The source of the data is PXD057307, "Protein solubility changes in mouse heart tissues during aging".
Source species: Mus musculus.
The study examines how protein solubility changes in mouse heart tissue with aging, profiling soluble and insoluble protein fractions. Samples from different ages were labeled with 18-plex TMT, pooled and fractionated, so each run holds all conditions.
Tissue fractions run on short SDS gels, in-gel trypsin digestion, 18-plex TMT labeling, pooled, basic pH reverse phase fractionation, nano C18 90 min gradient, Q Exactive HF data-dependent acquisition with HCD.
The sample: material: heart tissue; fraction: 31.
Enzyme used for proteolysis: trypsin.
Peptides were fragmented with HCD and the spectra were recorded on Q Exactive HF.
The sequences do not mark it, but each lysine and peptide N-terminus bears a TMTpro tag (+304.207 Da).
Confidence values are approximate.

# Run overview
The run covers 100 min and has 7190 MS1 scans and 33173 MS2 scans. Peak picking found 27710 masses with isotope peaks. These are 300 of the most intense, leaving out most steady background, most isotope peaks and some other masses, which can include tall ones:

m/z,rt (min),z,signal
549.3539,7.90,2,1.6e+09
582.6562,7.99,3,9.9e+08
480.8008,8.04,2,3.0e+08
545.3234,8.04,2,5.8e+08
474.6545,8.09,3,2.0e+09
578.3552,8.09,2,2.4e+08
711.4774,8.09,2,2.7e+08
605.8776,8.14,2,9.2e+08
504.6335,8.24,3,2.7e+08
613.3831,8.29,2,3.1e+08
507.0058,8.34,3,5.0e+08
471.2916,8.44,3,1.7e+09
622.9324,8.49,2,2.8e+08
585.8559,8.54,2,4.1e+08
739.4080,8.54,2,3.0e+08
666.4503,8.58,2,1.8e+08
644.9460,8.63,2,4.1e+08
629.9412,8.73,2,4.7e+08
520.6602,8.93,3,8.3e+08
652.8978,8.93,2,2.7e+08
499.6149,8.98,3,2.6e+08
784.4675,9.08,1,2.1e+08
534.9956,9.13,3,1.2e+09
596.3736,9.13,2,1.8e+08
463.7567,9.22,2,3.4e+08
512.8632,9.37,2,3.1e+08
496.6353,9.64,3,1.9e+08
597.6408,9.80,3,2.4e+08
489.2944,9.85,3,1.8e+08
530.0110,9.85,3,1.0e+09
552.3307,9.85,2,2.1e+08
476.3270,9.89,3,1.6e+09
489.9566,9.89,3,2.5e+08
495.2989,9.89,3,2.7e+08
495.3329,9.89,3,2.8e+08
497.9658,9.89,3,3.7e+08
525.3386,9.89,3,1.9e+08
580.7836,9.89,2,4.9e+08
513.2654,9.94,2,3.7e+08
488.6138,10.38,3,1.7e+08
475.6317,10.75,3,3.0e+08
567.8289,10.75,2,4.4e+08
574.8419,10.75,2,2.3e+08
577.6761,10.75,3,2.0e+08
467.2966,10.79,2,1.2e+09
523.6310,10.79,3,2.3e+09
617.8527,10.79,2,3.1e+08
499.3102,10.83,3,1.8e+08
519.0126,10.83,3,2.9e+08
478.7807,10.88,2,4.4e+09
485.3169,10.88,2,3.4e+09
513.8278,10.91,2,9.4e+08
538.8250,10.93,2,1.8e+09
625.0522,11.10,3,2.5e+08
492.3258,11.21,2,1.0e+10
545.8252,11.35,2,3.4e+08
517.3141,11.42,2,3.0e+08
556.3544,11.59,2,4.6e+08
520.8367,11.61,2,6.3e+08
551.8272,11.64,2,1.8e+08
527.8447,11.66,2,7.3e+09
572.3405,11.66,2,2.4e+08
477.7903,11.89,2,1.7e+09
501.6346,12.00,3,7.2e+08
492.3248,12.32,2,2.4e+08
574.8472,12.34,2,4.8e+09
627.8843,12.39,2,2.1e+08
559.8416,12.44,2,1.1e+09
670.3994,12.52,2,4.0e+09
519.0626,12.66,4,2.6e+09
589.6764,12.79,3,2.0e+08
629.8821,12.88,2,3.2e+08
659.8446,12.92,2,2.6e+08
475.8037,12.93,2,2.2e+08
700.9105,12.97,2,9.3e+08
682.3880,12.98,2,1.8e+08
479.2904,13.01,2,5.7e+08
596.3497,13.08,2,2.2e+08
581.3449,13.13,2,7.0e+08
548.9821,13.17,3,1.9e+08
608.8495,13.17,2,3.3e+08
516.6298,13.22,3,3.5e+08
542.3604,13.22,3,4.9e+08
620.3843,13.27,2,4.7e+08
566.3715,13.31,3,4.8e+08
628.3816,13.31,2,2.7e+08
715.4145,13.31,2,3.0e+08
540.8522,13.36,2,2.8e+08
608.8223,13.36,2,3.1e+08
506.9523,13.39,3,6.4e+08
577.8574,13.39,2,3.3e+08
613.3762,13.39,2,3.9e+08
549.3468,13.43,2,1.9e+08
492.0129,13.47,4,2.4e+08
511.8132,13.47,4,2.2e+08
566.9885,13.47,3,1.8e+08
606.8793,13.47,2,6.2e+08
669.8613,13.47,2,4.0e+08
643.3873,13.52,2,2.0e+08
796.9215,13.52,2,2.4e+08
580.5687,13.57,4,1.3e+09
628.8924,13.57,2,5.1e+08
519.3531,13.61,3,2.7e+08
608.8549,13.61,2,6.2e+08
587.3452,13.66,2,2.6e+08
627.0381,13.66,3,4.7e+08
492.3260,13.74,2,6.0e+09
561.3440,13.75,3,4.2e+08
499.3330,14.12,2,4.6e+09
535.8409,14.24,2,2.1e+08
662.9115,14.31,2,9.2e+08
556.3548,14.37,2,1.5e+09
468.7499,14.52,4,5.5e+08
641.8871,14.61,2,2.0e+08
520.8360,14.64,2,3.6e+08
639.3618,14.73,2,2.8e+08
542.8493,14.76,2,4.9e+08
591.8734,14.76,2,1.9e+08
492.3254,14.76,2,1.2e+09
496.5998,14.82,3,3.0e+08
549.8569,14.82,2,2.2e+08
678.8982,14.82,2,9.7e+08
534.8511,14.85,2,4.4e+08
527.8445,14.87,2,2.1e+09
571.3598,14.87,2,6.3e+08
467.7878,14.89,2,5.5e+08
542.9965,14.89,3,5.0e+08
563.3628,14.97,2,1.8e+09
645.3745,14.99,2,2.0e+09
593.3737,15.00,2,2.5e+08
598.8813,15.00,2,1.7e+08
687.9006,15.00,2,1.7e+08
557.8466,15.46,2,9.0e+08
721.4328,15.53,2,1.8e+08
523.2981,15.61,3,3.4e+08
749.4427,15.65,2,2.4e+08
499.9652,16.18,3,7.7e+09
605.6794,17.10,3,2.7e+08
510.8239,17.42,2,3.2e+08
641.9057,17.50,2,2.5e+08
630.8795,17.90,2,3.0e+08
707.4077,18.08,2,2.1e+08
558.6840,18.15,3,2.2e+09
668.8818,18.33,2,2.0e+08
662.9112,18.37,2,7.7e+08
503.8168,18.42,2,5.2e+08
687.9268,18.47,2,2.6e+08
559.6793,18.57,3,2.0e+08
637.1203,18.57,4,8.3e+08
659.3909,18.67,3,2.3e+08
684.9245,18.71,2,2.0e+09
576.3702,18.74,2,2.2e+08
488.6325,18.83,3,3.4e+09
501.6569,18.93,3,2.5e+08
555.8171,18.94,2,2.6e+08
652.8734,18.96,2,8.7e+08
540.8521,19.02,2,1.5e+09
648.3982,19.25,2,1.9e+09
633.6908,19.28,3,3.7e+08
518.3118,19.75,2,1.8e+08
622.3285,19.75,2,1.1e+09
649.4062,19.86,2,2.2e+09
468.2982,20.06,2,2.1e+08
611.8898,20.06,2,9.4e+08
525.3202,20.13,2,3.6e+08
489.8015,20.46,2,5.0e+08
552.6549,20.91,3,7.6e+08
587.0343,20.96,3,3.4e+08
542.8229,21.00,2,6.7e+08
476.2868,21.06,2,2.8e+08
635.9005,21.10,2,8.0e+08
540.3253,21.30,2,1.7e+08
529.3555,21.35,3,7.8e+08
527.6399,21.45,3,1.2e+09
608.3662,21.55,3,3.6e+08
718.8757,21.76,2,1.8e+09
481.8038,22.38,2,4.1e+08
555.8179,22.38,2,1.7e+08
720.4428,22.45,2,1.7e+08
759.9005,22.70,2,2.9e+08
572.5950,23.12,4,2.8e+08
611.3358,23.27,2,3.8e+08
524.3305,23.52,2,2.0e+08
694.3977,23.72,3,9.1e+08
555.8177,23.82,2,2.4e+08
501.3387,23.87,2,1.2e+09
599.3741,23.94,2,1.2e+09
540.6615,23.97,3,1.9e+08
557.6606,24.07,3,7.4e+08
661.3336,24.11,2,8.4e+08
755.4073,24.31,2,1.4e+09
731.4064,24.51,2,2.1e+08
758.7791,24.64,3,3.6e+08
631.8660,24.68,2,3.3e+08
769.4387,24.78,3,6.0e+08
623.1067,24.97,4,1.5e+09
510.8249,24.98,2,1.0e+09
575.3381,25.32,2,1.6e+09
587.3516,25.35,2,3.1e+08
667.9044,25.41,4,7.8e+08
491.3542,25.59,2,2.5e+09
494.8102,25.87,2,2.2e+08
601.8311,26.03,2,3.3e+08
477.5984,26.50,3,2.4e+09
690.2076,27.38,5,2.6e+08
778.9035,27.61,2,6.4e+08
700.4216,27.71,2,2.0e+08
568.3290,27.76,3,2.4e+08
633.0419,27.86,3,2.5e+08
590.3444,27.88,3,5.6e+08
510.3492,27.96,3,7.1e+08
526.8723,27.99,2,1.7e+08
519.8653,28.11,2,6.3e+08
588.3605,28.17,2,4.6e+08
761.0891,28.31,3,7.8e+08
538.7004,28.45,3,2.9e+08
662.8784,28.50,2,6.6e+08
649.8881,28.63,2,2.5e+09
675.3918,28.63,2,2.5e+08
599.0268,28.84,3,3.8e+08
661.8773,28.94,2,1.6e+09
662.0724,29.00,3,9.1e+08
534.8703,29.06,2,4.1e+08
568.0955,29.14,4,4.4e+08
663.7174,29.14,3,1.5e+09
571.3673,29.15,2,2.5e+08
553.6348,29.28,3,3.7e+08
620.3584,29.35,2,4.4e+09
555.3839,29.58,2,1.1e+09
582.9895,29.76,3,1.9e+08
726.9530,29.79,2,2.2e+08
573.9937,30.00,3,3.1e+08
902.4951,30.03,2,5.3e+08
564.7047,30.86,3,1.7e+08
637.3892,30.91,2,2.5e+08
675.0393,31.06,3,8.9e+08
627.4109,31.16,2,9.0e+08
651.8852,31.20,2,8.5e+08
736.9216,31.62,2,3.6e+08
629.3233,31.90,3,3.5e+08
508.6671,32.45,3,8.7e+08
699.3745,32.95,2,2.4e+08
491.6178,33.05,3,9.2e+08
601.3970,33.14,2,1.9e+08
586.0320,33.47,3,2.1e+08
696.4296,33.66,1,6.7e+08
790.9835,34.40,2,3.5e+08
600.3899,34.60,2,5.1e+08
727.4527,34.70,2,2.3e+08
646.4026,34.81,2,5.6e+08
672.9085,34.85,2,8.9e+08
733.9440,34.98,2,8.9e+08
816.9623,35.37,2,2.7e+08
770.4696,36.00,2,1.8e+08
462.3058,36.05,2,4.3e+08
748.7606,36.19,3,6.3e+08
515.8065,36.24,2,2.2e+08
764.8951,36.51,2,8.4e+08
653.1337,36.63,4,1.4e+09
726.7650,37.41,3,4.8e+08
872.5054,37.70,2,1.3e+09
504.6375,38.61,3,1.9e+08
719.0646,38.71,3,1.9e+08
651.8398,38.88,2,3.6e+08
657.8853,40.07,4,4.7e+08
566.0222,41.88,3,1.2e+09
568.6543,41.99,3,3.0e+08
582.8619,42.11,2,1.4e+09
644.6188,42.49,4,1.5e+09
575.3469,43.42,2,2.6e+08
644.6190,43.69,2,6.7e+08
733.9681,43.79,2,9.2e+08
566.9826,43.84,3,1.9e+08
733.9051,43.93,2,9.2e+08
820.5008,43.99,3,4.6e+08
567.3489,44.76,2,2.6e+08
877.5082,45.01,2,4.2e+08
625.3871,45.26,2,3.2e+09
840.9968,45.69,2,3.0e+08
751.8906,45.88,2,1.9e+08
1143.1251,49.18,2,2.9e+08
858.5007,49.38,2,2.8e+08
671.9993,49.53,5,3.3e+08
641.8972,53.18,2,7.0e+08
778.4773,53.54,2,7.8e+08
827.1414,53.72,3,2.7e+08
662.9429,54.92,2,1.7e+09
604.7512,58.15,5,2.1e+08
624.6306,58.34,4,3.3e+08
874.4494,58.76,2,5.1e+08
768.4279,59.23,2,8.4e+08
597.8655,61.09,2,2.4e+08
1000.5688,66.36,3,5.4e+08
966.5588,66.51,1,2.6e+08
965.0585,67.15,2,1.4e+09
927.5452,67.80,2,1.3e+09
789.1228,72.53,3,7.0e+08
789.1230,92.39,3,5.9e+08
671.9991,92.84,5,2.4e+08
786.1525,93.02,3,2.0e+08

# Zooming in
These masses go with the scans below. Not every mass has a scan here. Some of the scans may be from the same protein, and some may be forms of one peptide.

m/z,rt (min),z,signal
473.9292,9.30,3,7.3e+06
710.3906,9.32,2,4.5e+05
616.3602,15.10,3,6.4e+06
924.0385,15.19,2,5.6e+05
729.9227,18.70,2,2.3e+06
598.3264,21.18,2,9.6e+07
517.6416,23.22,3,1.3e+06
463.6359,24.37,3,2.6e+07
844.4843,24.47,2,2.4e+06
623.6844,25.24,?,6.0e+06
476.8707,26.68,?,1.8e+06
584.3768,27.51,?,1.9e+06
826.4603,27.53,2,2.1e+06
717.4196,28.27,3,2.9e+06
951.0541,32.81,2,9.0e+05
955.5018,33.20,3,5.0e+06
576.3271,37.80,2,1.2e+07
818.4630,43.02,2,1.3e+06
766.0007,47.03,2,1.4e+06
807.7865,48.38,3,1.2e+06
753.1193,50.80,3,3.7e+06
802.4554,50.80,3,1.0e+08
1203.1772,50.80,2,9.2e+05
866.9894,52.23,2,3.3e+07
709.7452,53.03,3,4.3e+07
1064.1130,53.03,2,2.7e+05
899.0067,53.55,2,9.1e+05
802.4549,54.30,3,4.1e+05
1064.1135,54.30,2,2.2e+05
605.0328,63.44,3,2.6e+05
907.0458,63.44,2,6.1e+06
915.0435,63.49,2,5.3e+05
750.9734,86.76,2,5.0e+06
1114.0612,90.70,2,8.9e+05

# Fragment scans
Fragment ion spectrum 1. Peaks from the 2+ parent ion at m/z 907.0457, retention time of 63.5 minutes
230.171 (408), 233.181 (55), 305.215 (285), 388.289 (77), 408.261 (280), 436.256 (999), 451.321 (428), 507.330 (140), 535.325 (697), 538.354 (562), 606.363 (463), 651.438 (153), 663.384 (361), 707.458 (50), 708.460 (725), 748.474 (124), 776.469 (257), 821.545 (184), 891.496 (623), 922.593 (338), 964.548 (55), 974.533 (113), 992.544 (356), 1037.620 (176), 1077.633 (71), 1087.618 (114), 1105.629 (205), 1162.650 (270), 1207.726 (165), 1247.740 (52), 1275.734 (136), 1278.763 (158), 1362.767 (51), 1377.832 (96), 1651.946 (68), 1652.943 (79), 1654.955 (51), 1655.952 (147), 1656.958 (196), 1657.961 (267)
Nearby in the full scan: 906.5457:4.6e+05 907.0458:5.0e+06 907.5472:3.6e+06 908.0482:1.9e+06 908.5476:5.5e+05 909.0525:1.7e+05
Marked peaks:
y1	451.321
y2	538.354
y3	651.438
y4	708.460
y5	821.545
y6	922.593
y7	1037.620
y9	1207.726
y10	1278.763
y11	1377.832
b1	436.256
b2	535.325
b3	606.363
b4	663.384
b5	776.469
b6	891.496
b7	992.544
b8	1105.629
b9	1162.650
b10	1275.734
b11	1362.767
b7-18	974.533
b8-18	1087.618
a1	408.261
a2	507.330
a5	748.474
a7	964.548
a8	1077.633
a10	1247.740
tag ion	305.215
Suggested sequence: MVAGLDTIGLSK, 99%
Source protein: Leucine-rich PPR motif-containing protein, mitochondrial (Lrpprc, Q6PB66)

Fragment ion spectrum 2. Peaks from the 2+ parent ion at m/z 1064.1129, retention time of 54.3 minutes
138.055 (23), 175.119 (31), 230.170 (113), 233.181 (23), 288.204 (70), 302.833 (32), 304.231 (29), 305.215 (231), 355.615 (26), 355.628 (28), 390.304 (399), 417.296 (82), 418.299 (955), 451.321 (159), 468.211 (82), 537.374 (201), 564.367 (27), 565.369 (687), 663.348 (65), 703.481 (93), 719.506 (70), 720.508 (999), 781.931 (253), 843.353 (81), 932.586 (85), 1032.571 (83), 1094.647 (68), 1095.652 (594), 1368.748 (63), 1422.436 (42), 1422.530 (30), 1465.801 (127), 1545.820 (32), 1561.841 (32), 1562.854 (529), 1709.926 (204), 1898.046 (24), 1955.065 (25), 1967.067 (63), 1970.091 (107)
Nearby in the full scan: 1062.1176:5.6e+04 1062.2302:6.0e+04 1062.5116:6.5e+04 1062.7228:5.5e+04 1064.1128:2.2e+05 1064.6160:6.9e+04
Marked peaks:
y1	451.321
y3	720.508
y5	932.586
y6	1095.652
y9	1368.748
y10	1465.801
y11	1562.854
y11^2	781.931
y12	1709.926
b1	418.299
b2	565.369
b7	1032.571
y3-17	703.481
y11-17	1545.820
a1	390.304
a2	537.374
internal-PPSAD	468.211
tag ion	305.215
Suggested sequence: LFPPSADYPDLRK, 99%
Source protein: Creatine kinase S-type, mitochondrial (Ckmt2, Q6P8J7)

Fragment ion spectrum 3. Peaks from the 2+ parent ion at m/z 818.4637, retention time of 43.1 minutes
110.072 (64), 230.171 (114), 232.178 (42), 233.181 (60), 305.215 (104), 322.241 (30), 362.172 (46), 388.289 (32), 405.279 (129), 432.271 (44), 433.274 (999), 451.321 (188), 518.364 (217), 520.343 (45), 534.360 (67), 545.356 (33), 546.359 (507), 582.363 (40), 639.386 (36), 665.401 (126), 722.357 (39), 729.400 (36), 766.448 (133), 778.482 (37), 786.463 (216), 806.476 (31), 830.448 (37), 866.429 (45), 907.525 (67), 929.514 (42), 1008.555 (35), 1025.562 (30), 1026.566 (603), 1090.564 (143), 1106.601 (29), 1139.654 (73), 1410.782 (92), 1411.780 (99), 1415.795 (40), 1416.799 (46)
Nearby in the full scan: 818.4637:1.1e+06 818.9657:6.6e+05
Marked peaks:
y1	451.321
y2	582.363
y3	729.400
y4	830.448
y6	1090.564
b1	433.274
b2	546.359
b4	806.476
b5	907.525
y3-64	665.401
y4-64	766.448
y5-64	929.514
y6-64	1026.566
y7-64	1139.654
a1	405.279
a2	518.364
a4	778.482
precursor-64^2	786.463
internal-PYT	362.172
tag ion	305.215
Suggested sequence: QIPYTM(ox)MK, 98%
Source protein: Solute carrier family 25 member 3 (Slc25a3, Q8VEM8)

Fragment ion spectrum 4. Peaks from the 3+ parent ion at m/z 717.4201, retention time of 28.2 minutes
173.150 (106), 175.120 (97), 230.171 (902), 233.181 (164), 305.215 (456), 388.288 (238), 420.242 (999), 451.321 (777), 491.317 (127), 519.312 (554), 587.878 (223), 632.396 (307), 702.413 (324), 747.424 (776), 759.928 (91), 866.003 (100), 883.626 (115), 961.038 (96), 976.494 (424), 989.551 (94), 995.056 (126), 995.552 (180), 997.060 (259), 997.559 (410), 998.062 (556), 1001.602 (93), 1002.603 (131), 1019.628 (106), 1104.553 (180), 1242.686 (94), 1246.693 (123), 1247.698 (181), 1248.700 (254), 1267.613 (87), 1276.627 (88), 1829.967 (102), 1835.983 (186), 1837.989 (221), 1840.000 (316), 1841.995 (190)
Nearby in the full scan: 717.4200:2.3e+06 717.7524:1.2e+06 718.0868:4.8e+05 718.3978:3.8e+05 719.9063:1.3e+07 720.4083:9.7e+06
Marked peaks:
y1	451.321
y2	883.626
y4^2	587.878
y7^2	702.413
y8^2	759.928
y10^2	866.003
b1	420.242
b2	519.312
b3	632.396
b4	747.424
b7	976.494
b8	1104.553
b9	1267.613
a2	491.317
tag ion	305.215
Suggested sequence: DVIDGGDQYKK, 99%
Source protein: Mitochondrial ribonuclease P catalytic subunit (Prorp, Q8JZY4)

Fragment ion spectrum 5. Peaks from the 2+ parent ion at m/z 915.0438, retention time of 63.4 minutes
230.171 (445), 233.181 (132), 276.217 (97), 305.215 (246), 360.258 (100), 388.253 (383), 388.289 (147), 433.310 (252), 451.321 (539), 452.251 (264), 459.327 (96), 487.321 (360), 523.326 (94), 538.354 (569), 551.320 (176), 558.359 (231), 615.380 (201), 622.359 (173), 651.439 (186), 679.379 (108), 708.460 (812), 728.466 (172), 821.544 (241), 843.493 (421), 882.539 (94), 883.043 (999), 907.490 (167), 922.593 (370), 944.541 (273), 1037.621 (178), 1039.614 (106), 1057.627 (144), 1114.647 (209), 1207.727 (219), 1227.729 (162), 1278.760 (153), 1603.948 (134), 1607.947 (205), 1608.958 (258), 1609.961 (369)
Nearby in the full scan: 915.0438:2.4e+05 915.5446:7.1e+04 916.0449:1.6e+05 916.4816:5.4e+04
Against scan 1, the neutral mass is about 16.00 Da heavier. The peaks in common include that scan's y2, y3, y4, y5, y6, y7, y9 and y10. Shifted by that mass: that scan's b1 to 452.251, b2 to 551.320, b3 to 622.359, b4 to 679.379, b6 to 907.490.
Marked peaks:
y1	451.321
y2	538.354
y3	651.439
y4	708.460
y5	821.544
y6	922.593
y7	1037.621
y9	1207.727
y10	1278.760
b1	452.251
b2	551.320
b3	622.359
b4	679.379
b6	907.490
y1-18	433.310
b2-64	487.321
b3-64	558.359
b4-64	615.380
b5-64	728.466
b6-64	843.493
b7-64	944.541
b8-64	1057.627
b9-64	1114.647
b10-64	1227.729
a2	523.326
precursor-64^2	883.043
tag ion	305.215
Suggested sequence: M(ox)VAGLDTIGLSK, 99%
Source protein: Leucine-rich PPR motif-containing protein, mitochondrial (Lrpprc, Q6PB66)

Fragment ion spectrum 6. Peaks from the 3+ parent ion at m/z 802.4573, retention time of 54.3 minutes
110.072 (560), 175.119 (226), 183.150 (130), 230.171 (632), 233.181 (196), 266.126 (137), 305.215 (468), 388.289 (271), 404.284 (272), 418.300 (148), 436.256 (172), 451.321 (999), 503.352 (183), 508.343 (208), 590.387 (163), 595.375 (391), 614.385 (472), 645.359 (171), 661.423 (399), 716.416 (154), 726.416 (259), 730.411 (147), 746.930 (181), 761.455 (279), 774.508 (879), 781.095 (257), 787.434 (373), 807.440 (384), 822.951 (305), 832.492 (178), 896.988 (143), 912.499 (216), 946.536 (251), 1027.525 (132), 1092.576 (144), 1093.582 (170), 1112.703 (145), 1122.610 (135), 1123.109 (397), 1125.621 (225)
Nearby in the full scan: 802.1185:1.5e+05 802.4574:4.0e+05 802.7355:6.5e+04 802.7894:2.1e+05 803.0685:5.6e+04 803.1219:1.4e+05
Marked peaks:
y1	451.321
y2	614.385
y3	761.455
y4	832.492
y5	946.536
b1	436.256
b5^2	645.359
b7^2	730.411
b8^2	787.434
b9^2	822.951
tag ion	305.215
Suggested sequence: MYKEEGLNAFYK, 95%
Source protein: Solute carrier family 25 member 3 (Slc25a3, Q8VEM8)

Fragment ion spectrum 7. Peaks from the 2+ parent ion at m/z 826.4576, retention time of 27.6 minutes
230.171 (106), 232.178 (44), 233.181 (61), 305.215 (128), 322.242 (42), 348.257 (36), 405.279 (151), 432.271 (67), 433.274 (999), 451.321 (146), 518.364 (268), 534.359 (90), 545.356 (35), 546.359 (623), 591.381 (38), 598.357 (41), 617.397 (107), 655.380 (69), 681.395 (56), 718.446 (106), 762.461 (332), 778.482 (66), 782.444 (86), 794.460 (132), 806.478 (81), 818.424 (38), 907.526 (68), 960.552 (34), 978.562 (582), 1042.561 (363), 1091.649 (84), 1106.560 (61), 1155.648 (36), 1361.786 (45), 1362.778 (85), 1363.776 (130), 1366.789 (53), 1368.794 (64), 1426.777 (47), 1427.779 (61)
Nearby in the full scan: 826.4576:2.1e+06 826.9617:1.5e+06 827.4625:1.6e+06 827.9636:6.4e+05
Compared with scan 3, this peptide measures about 15.99 Da heavier. Shared peaks include that scan's b1, b2, b4, b5 and y1. Shifted by that mass: scan 3's y2 to 598.357, y6 to 1106.560.
Marked peaks:
y1	451.321
y2	598.357
y6	1106.560
b1	433.274
b2	546.359
b4	806.478
b5	907.526
y2-64	534.359
y3-64	681.395
y4-64	782.444
y6-64	1042.561
y7-64	1155.648
a1	405.279
a2	518.364
a4	778.482
precursor-64^2	794.460
tag ion	305.215
Suggested sequence: QIPYTM(ox)M(ox)K, 99%
Source protein: Solute carrier family 25 member 3 (Slc25a3, Q8VEM8)

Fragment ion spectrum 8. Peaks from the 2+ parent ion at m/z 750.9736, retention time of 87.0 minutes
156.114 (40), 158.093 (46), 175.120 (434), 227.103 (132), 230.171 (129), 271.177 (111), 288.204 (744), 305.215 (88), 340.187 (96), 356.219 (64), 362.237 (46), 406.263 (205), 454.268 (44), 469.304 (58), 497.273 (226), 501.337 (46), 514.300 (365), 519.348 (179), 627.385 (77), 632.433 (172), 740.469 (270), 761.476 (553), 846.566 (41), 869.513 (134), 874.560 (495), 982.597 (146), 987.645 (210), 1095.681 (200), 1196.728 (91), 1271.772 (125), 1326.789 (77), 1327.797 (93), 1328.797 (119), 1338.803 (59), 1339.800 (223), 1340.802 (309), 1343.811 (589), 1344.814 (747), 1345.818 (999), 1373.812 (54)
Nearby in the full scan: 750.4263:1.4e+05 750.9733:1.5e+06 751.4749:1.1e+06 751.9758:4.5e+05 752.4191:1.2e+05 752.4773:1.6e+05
Marked peaks:
y1	175.120
y2	288.204
y4	514.300
y5	627.385
y6	740.469
y7	869.513
y8	982.597
y9	1095.681
b1	406.263
b2	519.348
b3	632.433
b4	761.476
b5	874.560
b6	987.645
y1-17	158.093
y2-17	271.177
y4-17	497.273
b2-18	501.337
a5	846.566
internal-PE	227.103
internal-IPE	340.187
internal-LLE	356.219
internal-LLEL	469.304
tag ion	305.215
Suggested sequence: TLLELIPELR, 99%
Source protein: Leucine-rich PPR motif-containing protein, mitochondrial (Lrpprc, Q6PB66)

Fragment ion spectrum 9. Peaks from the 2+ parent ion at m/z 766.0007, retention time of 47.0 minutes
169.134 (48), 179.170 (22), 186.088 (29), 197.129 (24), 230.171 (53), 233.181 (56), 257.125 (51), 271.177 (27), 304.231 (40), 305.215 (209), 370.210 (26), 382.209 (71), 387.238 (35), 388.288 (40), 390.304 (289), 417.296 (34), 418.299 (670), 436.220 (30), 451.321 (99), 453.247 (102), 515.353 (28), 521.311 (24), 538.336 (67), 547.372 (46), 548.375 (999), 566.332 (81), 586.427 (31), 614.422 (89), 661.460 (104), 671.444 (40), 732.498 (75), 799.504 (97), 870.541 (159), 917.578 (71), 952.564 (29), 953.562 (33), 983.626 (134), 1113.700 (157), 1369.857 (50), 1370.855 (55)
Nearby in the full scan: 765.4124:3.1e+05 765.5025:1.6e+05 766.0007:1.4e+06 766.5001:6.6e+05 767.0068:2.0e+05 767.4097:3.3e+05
Marked peaks:
y1	451.321
y2	548.375
y3	661.460
y4	732.498
y6	917.578
y8	1113.700
b1	418.299
b2	515.353
b3	614.422
b4	671.444
b5	799.504
b6	870.541
b7	983.626
a1	390.304
a3	586.427
internal-PV-28	169.134
internal-GQ	186.088
internal-PV	197.129
internal-GQA	257.125
internal-GQAL	370.210
internal-PVGQ	382.209
internal-PVGQA	453.247
internal-PVGQAL	566.332
tag ion	305.215
Suggested sequence: LPVGQALPK, 99%
Source protein: Agrin (Agrn, A2ASQ1)

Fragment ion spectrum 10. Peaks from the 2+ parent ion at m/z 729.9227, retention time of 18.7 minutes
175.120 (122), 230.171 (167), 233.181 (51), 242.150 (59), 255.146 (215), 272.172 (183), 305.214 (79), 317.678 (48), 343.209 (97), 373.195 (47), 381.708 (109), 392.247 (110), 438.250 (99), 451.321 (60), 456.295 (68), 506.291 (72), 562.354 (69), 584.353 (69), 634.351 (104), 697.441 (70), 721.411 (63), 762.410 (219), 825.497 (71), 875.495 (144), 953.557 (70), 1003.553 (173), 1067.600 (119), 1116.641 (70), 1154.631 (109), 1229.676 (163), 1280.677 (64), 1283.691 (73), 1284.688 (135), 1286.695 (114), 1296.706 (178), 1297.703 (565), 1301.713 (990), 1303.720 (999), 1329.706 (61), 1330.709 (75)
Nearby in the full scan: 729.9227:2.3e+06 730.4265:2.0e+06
Marked peaks:
y1	175.120
y2	272.172
y3	343.209
y4	456.295
y5	584.353
y6	697.441
y7	825.497
y8	953.557
y9	1067.600
b1	392.247
b2	506.291
b3	634.351
b4	762.410
b5	875.495
b6	1003.553
b7	1116.641
y2-17	255.146
precursor-17^2	721.411
tag ion	305.214
Suggested sequence: SNQQLQLAPR, 99%
Source protein: Protein mono-ADP-ribosyltransferase PARP14 (Parp14, Q2EMV9)

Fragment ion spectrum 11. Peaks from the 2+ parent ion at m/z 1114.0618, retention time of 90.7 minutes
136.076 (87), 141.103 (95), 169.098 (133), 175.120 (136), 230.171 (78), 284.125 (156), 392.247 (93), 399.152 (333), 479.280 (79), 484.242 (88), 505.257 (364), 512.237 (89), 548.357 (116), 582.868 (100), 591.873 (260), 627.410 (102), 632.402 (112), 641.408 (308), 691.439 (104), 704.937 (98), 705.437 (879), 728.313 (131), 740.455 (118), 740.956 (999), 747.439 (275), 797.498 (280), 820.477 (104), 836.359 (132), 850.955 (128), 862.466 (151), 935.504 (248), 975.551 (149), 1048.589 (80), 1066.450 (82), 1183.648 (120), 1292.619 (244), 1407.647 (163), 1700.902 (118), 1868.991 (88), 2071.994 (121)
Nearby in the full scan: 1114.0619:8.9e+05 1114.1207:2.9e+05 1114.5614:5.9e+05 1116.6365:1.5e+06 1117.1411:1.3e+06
Marked peaks:
y1	175.120
y4	505.257
y7	836.359
y9	1066.450
y11	1292.619
y12	1407.647
b1	392.247
b2	479.280
b5	820.477
b6	935.504
b7	1048.589
Suggested sequence: SSLLDDLLTESEDMAQR, 99%
Source protein: Dynamin-1-like protein (Dnm1l, Q8K1M6)

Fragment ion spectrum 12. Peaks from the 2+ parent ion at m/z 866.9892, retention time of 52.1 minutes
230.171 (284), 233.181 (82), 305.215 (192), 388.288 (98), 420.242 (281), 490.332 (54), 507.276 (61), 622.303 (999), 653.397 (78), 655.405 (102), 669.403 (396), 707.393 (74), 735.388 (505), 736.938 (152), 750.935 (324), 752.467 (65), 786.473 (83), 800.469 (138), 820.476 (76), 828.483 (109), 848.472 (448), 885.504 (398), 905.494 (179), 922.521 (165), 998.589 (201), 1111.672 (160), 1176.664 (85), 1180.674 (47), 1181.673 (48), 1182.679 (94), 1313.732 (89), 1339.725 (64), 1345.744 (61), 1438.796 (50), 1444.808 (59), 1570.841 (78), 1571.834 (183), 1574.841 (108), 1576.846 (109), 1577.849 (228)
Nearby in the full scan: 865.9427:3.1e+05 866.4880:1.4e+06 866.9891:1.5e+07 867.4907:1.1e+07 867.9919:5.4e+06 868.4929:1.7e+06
Marked peaks:
y4	828.483
y5	885.504
y6	998.589
y7	1111.672
y9	1313.732
b1	420.242
b2	507.276
b3	622.303
b4	735.388
b5	848.472
b6	905.494
b7^2	669.403
b8^2	750.935
b9^2	800.469
a4	707.393
a5	820.476
internal-GK	490.332
internal-GKY	653.397
internal-GKYV	752.467
tag ion	305.215
Suggested sequence: DSDILGKYVD, 99%
Source protein: 10 kDa heat shock protein, mitochondrial (Hspe1, Q64433)

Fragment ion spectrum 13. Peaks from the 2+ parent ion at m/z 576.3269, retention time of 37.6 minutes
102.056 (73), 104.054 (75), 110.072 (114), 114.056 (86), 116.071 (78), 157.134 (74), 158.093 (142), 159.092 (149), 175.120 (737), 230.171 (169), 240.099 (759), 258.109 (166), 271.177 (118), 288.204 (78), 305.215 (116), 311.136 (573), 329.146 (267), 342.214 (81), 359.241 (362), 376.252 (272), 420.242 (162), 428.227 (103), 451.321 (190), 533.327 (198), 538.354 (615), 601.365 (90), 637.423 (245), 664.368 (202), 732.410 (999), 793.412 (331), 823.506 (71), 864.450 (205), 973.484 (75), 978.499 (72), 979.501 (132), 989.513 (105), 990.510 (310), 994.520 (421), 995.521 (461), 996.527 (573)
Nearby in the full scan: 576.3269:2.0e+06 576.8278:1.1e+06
Marked peaks:
y1	175.120
y2	288.204
y3	359.241
y6	732.410
b1	420.242
b2	533.327
b3	664.368
b4	793.412
b5	864.450
y1-17	158.093
y2-17	271.177
y3-17	342.214
imm(E)	102.056
imm(M)	104.054
tag ion	305.215
Suggested sequence: DLMEAIR, 99%
Source protein: Migration and invasion enhancer 1 (Mien1, Q9CQ86)

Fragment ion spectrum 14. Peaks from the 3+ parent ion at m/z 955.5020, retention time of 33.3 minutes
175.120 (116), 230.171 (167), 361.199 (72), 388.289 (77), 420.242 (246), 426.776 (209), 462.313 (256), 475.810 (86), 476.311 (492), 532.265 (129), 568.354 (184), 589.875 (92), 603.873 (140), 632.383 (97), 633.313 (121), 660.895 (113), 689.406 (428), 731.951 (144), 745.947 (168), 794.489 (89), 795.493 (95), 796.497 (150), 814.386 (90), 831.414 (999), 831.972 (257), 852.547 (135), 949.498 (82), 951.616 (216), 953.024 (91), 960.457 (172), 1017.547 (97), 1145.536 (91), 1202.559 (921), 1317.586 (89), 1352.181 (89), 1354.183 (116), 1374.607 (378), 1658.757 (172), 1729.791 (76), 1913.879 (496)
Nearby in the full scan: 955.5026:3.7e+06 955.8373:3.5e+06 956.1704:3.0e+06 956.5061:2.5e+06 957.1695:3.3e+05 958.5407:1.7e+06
Marked peaks:
y1	175.120
y2	361.199
y4	532.265
y5	633.313
y7	831.414
y8	960.457
y10	1145.536
y11	1202.559
y12	1317.586
y13	1374.607
y17	1658.757
y18	1729.791
y20	1913.879
b1	420.242
b2	852.547
b2^2	426.776
b3	951.616
b3^2	476.311
b5^2	568.354
b6^2	603.873
b7^2	632.383
b8^2	660.895
b9^2	689.406
b10^2	745.947
b12^2	831.972
b15^2	953.024
b16^2	1017.547
y7-17	814.386
precursor-18^3	949.498
Suggested sequence: DKVPSAGGGIGDGGQEPTTGNWR, 99%
Source protein: a variant or close relative of Dynamin-1-like protein (Dnm1l, Q8K1M6)

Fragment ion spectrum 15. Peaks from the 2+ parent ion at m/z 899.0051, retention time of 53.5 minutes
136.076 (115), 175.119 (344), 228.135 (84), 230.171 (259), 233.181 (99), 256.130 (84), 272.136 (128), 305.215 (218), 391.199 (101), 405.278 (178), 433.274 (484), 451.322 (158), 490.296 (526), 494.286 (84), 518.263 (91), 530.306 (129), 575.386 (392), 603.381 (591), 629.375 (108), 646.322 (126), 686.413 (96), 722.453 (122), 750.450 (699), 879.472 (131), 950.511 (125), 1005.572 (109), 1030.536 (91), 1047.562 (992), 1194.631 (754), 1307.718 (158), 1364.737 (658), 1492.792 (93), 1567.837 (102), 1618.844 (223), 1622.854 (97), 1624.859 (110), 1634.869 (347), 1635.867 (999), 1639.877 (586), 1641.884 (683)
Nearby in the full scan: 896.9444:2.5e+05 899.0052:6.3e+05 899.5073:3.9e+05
Marked peaks:
y1	175.119
y4	530.306
y5	629.375
y7	879.472
y8	950.511
y9	1047.562
y10	1194.631
y11	1307.718
y12	1364.737
b1	433.274
b2	490.296
b3	603.381
b4	750.450
b7	1005.572
y2-17	272.136
y9-17	1030.536
a1	405.278
a3	575.386
a4	722.453
internal-VQ	228.135
internal-PAS	256.130
internal-YVQ	391.199
internal-PASYV	518.263
internal-PASYVQ	646.322
imm(Y)	136.076
tag ion	305.215
Suggested sequence: QGIFPASYVQINR, 99%
Source protein: Vinexin (Sorbs3, Q9R1Z8)

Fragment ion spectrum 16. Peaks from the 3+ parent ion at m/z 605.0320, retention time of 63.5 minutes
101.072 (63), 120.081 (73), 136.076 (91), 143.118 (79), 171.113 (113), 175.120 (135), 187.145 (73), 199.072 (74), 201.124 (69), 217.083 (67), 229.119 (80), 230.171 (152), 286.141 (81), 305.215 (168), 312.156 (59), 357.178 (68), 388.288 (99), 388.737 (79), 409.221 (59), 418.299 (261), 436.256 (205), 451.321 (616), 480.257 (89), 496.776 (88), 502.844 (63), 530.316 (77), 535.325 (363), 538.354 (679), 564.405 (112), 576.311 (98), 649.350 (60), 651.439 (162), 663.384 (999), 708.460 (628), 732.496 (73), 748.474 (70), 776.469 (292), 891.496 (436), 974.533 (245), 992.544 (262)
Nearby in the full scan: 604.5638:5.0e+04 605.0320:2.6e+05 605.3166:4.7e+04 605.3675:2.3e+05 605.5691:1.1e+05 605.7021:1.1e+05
The same neutral mass as scan 1, at another charge and at about the same time. The peaks in common include scan 1's b4, b5, b6, b7, y1, y2, y3 and y4.
Marked peaks:
y1	451.321
y2	538.354
y3	651.439
y4	708.460
b1	436.256
b2	535.325
b4	663.384
b5	776.469
b6	891.496
b7	992.544
b7-18	974.533
a5	748.474
internal-VA-28	143.118
internal-VA	171.113
internal-DT-18	199.072
internal-LS	201.124
internal-DT	217.083
internal-LD	229.119
internal-GLD	286.141
internal-AGLD	357.178
tag ion	305.215
Suggested sequence: MVAGLDTIGLSK, 99%
Source protein: Leucine-rich PPR motif-containing protein, mitochondrial (Lrpprc, Q6PB66)

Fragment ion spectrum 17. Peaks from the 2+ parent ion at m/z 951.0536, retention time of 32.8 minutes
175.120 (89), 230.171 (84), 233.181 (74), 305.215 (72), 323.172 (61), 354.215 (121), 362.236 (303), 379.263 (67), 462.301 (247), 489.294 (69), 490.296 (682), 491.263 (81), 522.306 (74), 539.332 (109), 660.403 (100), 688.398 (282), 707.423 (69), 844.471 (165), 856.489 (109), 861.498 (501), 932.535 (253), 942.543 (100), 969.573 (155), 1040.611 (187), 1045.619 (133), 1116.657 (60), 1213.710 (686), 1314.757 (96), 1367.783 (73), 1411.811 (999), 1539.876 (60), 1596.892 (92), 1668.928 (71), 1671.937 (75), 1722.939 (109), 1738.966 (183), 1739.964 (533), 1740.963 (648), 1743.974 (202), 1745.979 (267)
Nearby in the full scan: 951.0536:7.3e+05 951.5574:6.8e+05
Marked peaks:
y1	175.120
y5	539.332
y7	707.423
y9	861.498
y10	932.535
y11	1045.619
y12	1116.657
y13	1213.710
y14	1314.757
y15	1411.811
y16	1539.876
b1	362.236
b2	490.296
b4	688.398
b6	856.489
b7	969.573
b8	1040.611
y3-17	354.215
y5-17	522.306
y9-17	844.471
a2	462.301
a4	660.403
precursor-17^2	942.543
internal-APGP	323.172
internal-PGPAPA	491.263
tag ion	305.215
Suggested sequence: GQPTPALAPGPAPAPVR, 99%
Source protein: DnaJ homolog subfamily B member 6 (Dnajb6, O54946)

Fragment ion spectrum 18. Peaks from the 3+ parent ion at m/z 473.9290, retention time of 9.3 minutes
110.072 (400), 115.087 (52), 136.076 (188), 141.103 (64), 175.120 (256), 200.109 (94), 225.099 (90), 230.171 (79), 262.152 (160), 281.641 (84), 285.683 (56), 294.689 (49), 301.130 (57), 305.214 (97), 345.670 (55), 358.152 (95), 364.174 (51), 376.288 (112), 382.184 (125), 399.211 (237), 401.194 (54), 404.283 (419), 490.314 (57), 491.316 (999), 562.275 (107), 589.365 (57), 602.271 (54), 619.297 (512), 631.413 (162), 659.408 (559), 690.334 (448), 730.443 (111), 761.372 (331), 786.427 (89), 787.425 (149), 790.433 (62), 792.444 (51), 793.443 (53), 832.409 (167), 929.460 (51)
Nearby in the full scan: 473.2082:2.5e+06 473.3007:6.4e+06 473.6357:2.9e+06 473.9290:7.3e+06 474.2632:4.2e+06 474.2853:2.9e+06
Marked peaks:
y1	175.120
y2	262.152
y3	399.211
y3^2	200.109
y4	562.275
y4^2	281.641
y5	619.297
y6	690.334
y6^2	345.670
y7	761.372
y8	832.409
y9	929.460
b1	404.283
b2	491.316
b4	659.408
b5	730.443
y3-17	382.184
y5-17	602.271
a1	376.288
a4	631.413
internal-HS	225.099
internal-YH	301.130
internal-GYH	358.152
imm(H)	110.072
imm(Y)	136.076
tag ion	305.214
Suggested sequence: VSPAAAGYHSR, 99%
Source protein: TRAF-type zinc finger domain-containing protein 1 (Trafd1, Q3UDK1)

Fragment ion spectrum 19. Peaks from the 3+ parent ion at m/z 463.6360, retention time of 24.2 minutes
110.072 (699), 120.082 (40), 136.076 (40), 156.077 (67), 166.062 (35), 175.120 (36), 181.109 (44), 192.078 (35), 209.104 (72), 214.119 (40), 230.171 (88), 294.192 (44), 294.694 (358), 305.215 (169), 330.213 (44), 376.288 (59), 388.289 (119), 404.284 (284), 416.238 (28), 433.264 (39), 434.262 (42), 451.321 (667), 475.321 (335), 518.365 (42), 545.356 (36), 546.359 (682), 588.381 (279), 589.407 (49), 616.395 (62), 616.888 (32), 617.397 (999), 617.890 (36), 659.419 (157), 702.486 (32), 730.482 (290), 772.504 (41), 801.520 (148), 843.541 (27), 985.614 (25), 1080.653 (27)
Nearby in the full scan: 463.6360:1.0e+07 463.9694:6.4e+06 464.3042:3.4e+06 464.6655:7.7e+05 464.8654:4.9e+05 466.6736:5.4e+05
Marked peaks:
y1	451.321
y2	588.381
y2^2	294.694
y3	659.419
y3^2	330.213
y4	772.504
y5	843.541
b2	546.359
b3	617.397
b4	730.482
b5	801.520
a2	518.365
a3	589.407
a4	702.486
internal-AH-28	181.109
internal-AH	209.104
imm(H)	110.072
tag ion	305.215
Suggested sequence: QIAIAHK, 70%

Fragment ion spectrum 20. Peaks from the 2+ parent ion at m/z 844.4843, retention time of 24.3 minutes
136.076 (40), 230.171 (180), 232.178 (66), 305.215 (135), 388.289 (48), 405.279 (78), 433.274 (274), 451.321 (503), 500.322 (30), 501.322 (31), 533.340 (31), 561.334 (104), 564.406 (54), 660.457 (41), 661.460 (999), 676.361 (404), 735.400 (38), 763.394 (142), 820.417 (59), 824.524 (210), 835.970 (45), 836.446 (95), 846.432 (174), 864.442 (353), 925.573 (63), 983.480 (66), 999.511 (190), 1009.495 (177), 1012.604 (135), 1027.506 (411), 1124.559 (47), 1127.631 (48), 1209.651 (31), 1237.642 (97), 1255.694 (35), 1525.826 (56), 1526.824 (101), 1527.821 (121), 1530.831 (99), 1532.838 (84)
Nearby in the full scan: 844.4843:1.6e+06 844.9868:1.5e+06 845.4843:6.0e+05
Marked peaks:
y1	451.321
y2	564.406
y3	661.460
y4	824.524
y5	925.573
y6	1012.604
y7	1127.631
y8	1255.694
b1	433.274
b2	561.334
b3	676.361
b4	763.394
b5	864.442
b6	1027.506
b7	1124.559
b8	1237.642
b5-18	846.432
b6-18	1009.495
a1	405.279
a2	533.340
a4	735.400
a5	836.446
a6	999.511
a8	1209.651
precursor-17^2	835.970
imm(Y)	136.076
tag ion	305.215
Suggested sequence: QQDSTYPIK, 99%
Source protein: Dolichyl-diphosphooligosaccharide--protein glycosyltransferase subunit STT3A (Stt3a, P46978)

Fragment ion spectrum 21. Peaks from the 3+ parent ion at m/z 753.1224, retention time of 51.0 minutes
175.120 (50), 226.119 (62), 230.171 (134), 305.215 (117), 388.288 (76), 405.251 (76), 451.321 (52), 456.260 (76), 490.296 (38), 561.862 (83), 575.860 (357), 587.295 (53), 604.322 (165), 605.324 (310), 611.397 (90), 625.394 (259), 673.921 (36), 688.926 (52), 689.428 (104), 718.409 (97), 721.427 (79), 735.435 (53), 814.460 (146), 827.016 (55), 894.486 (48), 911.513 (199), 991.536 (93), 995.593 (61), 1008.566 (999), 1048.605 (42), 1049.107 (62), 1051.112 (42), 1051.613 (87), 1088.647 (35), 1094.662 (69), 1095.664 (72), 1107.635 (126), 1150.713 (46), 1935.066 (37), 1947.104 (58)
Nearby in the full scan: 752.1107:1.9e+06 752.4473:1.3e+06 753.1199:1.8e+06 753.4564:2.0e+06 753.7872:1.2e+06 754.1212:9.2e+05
Marked peaks:
y1	175.120
y5	604.322
y7	814.460
y8	911.513
y8^2	456.260
y9	1008.566
y10	1107.635
y12^2	827.016
b2	490.296
b3	605.324
b4	718.409
b5	1150.713
b5^2	575.860
b6^2	625.394
b7^2	673.921
y5-17	587.295
y8-17	894.486
y9-17	991.536
internal-PQ	226.119
internal-PPPL	405.251
tag ion	305.215
Suggested sequence: GQDIKVPPPLPQFGR, 99%
Source protein: Creatine kinase S-type, mitochondrial (Ckmt2, Q6P8J7)

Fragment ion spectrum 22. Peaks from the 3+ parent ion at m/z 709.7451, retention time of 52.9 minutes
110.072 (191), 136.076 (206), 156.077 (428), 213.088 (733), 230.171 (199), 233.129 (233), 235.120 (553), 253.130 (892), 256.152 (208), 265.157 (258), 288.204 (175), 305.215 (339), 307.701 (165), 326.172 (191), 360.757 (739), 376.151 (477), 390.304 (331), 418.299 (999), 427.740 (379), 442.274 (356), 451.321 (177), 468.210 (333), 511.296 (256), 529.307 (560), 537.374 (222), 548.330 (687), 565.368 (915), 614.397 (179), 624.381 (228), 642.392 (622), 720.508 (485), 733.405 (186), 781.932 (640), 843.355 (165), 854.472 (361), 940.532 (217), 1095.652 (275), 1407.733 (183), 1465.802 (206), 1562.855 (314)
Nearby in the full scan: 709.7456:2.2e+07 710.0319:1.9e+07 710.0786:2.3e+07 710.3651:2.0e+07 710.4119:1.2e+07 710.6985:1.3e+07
Same neutral mass as scan 2, in a different charge state. The peaks in common include scan 2's b1, b2, y1, y3, y6, y10, y11 and y11^2.
Marked peaks:
y1	451.321
y3	720.508
y3^2	360.757
y6	1095.652
y6^2	548.330
y10	1465.802
y10^2	733.405
y11	1562.855
y11^2	781.932
b1	418.299
b2	565.368
a1	390.304
a2	537.374
internal-PD	213.088
internal-PDL	326.172
internal-DYP	376.151
internal-PPSAD	468.210
imm(Y)	136.076
tag ion	305.215
Suggested sequence: LFPPSADYPDLRK, 99%
Source protein: Creatine kinase S-type, mitochondrial (Ckmt2, Q6P8J7)

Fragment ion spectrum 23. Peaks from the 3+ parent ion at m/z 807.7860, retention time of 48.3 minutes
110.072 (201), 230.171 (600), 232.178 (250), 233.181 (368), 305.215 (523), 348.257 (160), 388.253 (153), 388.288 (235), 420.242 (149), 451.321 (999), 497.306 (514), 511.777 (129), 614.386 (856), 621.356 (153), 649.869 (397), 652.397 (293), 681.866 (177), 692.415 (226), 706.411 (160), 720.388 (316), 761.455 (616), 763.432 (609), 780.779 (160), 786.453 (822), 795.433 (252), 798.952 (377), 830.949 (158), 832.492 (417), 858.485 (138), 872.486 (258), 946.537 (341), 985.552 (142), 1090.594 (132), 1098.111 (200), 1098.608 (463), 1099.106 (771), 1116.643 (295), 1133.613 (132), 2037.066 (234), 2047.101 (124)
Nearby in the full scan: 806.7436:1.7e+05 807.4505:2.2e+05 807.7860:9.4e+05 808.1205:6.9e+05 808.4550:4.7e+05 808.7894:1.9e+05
Against scan 6, the neutral mass is about 15.99 Da heavier. The peaks in common include that scan's y1, y2, y3, y4 and y5. Moved by the same mass, divided by the ion's charge: that scan's b8^2 to 795.433, b9^2 to 830.949.
Marked peaks:
y1	451.321
y2	614.386
y3	761.455
y4	832.492
y5	946.537
y7	1116.643
y11^2	985.552
b6^2	681.866
b8^2	795.433
b9^2	830.949
precursor-64^3	786.453
tag ion	305.215
Suggested sequence: M(ox)YKEEGLNAFYK, 99%
Source protein: Solute carrier family 25 member 3 (Slc25a3, Q8VEM8)

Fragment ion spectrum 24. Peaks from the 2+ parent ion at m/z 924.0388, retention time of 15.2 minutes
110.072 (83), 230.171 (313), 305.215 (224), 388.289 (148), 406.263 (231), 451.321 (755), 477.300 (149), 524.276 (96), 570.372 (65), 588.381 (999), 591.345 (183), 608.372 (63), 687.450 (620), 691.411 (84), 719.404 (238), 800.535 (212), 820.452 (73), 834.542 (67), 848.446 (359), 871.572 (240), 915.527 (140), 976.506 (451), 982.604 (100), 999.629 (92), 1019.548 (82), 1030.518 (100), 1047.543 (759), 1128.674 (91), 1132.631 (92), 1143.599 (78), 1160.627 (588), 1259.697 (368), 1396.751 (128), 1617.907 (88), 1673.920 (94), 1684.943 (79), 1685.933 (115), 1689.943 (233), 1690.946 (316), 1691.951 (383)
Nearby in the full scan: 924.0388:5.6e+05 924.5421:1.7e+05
Marked peaks:
y1	451.321
y2	588.381
y3	687.450
y4	800.535
y5	871.572
y6	999.629
y7	1128.674
b1	406.263
b2	477.300
b3	591.345
b4	719.404
b5	848.446
b6	976.506
b7	1047.543
b8	1160.627
b9	1259.697
b10	1396.751
y2-18	570.372
y6-17	982.604
b7-17	1030.518
b8-17	1143.599
a4	691.411
a5	820.452
a7	1019.548
a8	1132.631
precursor-17^2	915.527
imm(H)	110.072
tag ion	305.215
Suggested sequence: TANQEQAIVHK, 99%
Source protein: Protein-lysine N-trimethyltransferase SMYD5 (Smyd5, Q3TYX3)

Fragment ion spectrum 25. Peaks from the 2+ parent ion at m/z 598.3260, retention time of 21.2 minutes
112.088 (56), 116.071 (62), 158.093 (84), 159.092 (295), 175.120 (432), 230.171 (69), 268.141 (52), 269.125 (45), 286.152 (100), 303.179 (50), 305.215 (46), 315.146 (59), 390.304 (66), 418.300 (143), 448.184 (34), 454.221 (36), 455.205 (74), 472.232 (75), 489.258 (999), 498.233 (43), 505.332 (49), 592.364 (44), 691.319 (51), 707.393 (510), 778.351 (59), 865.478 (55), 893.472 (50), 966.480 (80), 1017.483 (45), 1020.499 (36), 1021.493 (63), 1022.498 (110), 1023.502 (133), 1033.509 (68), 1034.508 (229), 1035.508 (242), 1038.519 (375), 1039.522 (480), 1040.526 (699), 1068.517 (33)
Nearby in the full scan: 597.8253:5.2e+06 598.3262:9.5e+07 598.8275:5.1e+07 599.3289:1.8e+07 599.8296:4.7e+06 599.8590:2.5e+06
Marked peaks:
y1	175.120
y2	303.179
y3	489.258
y5	691.319
y6	778.351
b1	418.300
b2	505.332
b3	592.364
b4	707.393
b5	893.472
y1-17	158.093
y2-17	286.152
y3-17	472.232
a1	390.304
a5	865.478
internal-WQ	315.146
imm(R-17)	112.088
imm(W)	159.092
tag ion	305.215
Suggested sequence: ISSDWQR, 99%
Source protein: Leucine-rich PPR motif-containing protein, mitochondrial (Lrpprc, Q6PB66)

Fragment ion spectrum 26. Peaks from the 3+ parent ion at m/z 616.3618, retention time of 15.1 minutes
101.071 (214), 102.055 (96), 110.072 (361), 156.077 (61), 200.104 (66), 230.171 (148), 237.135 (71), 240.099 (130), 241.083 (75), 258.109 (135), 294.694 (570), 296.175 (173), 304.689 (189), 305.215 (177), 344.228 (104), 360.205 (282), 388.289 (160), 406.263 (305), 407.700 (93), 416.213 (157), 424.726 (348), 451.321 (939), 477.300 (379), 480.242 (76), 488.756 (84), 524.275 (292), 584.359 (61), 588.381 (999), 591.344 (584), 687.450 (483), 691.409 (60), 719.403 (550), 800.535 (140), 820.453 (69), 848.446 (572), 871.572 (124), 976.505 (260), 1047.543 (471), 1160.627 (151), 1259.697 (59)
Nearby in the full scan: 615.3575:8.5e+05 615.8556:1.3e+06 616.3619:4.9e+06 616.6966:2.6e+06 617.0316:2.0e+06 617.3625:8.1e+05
The same neutral mass as scan 24, at another charge and at about the same time. Recurring here: scan 24's b7, b8, b9, y1, y2, y3, y4 and y5.
Marked peaks:
y1	451.321
y2	588.381
y2^2	294.694
y3	687.450
y3^2	344.228
y4	800.535
y5	871.572
b1	406.263
b2	477.300
b3	591.344
b4	719.403
b5	848.446
b6	976.505
b7	1047.543
b8	1160.627
b9	1259.697
a4	691.409
a5	820.453
internal-QA	200.104
internal-VH	237.135
internal-QE-18	240.099
internal-QE	258.109
imm(Q)	101.071
imm(E)	102.055
imm(H)	110.072
tag ion	305.215
Suggested sequence: TANQEQAIVHK, 99%
Source protein: Protein-lysine N-trimethyltransferase SMYD5 (Smyd5, Q3TYX3)

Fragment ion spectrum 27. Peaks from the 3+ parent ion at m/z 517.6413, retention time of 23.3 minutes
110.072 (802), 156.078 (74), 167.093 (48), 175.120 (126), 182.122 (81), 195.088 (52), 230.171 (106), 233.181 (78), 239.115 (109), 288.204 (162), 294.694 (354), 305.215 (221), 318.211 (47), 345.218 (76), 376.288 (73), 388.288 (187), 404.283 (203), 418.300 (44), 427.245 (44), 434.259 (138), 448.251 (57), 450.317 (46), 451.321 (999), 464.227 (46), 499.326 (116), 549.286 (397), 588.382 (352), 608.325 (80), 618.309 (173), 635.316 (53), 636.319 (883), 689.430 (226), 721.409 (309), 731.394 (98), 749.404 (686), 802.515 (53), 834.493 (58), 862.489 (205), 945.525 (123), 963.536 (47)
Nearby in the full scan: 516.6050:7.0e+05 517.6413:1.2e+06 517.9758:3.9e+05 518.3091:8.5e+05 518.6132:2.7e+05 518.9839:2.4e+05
Marked peaks:
y1	451.321
y2	588.382
y2^2	294.694
y3	689.430
y3^2	345.218
y4	802.515
b1	434.259
b2	549.286
b3	636.319
b4	749.404
b5	862.489
b6	963.536
b3-18	618.309
b4-18	731.394
b6-18	945.525
a3	608.325
a4	721.409
a5	834.493
internal-TH	239.115
imm(H)	110.072
tag ion	305.215
Suggested sequence: EDSLLTHK, 99%
Source protein: Band 4.1-like protein 5 (Epb41l5, Q8BGS1)

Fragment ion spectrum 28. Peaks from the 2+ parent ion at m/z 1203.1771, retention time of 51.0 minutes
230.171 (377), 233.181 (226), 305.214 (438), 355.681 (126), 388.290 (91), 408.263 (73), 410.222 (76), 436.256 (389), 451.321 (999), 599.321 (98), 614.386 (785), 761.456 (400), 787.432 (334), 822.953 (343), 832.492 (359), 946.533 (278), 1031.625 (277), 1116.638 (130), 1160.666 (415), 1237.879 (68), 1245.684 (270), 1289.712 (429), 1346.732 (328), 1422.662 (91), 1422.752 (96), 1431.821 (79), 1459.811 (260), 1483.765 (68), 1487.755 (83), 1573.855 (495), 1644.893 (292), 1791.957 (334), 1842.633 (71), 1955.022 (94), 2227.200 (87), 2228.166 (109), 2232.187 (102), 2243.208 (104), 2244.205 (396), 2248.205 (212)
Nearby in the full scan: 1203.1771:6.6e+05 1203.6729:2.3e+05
The same neutral mass as scan 6, in a different charge state, but 3 min earlier. The peaks in common include that scan's b1, b8^2, b9^2, y1, y2, y3, y4 and y5.
Marked peaks:
y1	451.321
y2	614.386
y3	761.456
y4	832.492
y5	946.533
y7	1116.638
y8	1245.684
b1	436.256
b2	599.321
b3	1031.625
b4	1160.666
b5	1289.712
b6	1346.732
b7	1459.811
b8	1573.855
b8^2	787.432
b9	1644.893
b9^2	822.953
b10	1791.957
b11	1955.022
a1	408.263
a7	1431.821
tag ion	305.214
Suggested sequence: MYKEEGLNAFYK, 99%
Source protein: Solute carrier family 25 member 3 (Slc25a3, Q8VEM8)

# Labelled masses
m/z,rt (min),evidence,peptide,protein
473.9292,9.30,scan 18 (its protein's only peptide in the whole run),VSPAAAGYHSR,Trafd1 (rests on one peptide)
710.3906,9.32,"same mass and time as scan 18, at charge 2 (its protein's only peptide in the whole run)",VSPAAAGYHSR,Trafd1 (rests on one peptide)
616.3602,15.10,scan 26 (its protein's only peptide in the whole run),TANQEQAIVHK,Smyd5 (rests on one peptide)
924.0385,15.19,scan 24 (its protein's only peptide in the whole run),TANQEQAIVHK,Smyd5 (rests on one peptide)
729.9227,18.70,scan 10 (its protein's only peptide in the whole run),SNQQLQLAPR,Parp14 (rests on one peptide)
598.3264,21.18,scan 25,ISSDWQR,Lrpprc
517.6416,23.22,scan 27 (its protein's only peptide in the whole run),EDSLLTHK,Epb41l5 (rests on one peptide)
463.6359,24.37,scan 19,QIAIAHK (uncertain),-
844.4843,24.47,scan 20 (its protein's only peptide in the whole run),QQDSTYPIK,Stt3a (rests on one peptide)
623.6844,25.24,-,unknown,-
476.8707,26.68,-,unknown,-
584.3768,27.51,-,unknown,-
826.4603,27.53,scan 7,QIPYTM(ox)M(ox)K,Slc25a3
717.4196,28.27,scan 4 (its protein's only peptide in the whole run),DVIDGGDQYKK,Prorp (rests on one peptide)
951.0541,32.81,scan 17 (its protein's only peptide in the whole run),GQPTPALAPGPAPAPVR,Dnajb6 (rests on one peptide)
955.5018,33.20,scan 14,DKVPSAGGGIGDGGQEPTTGNWR,a variant or close relative of Dnm1l
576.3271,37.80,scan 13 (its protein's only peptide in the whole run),DLMEAIR,Mien1 (rests on one peptide)
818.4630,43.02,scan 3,QIPYTM(ox)MK,Slc25a3
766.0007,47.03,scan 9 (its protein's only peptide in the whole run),LPVGQALPK,Agrn (rests on one peptide)
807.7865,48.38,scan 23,M(ox)YKEEGLNAFYK,Slc25a3
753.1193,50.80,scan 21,GQDIKVPPPLPQFGR,Ckmt2
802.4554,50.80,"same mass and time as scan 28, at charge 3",MYKEEGLNAFYK,Slc25a3
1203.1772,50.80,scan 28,MYKEEGLNAFYK,Slc25a3
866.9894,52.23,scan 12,DSDILGKYVD,Hspe1
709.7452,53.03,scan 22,LFPPSADYPDLRK,Ckmt2
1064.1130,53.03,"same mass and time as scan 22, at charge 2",LFPPSADYPDLRK,Ckmt2
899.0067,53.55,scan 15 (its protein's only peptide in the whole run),QGIFPASYVQINR,Sorbs3 (rests on one peptide)
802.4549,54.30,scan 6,MYKEEGLNAFYK,Slc25a3
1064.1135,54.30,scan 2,LFPPSADYPDLRK,Ckmt2
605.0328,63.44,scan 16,MVAGLDTIGLSK,Lrpprc
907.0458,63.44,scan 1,MVAGLDTIGLSK,Lrpprc
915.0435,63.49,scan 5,M(ox)VAGLDTIGLSK,Lrpprc
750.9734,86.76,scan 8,TLLELIPELR,Lrpprc
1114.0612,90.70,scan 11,SSLLDDLLTESEDMAQR,Dnm1l

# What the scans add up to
- Scans 1, 5, 8, 16 and 25: 3 peptides of Leucine-rich PPR motif-containing protein, mitochondrial (Lrpprc, Q6PB66). These scans cover residues 966-972, 1163-1174 and 1304-1313 of its 1392 residues.
- Scans 2, 21 and 22: 2 peptides of Creatine kinase S-type, mitochondrial (Ckmt2, Q6P8J7). These scans cover residues 47-59 and 404-418 of its 419 residues.
- Scans 3, 6, 7, 23 and 28: 2 peptides of Solute carrier family 25 member 3 (Slc25a3, Q8VEM8). These scans cover residues 202-213 and 222-229 of its 357 residues.
- Scans 11 and 14: 2 peptides of Dynamin-1-like protein (Dnm1l, Q8K1M6) or of its close relatives.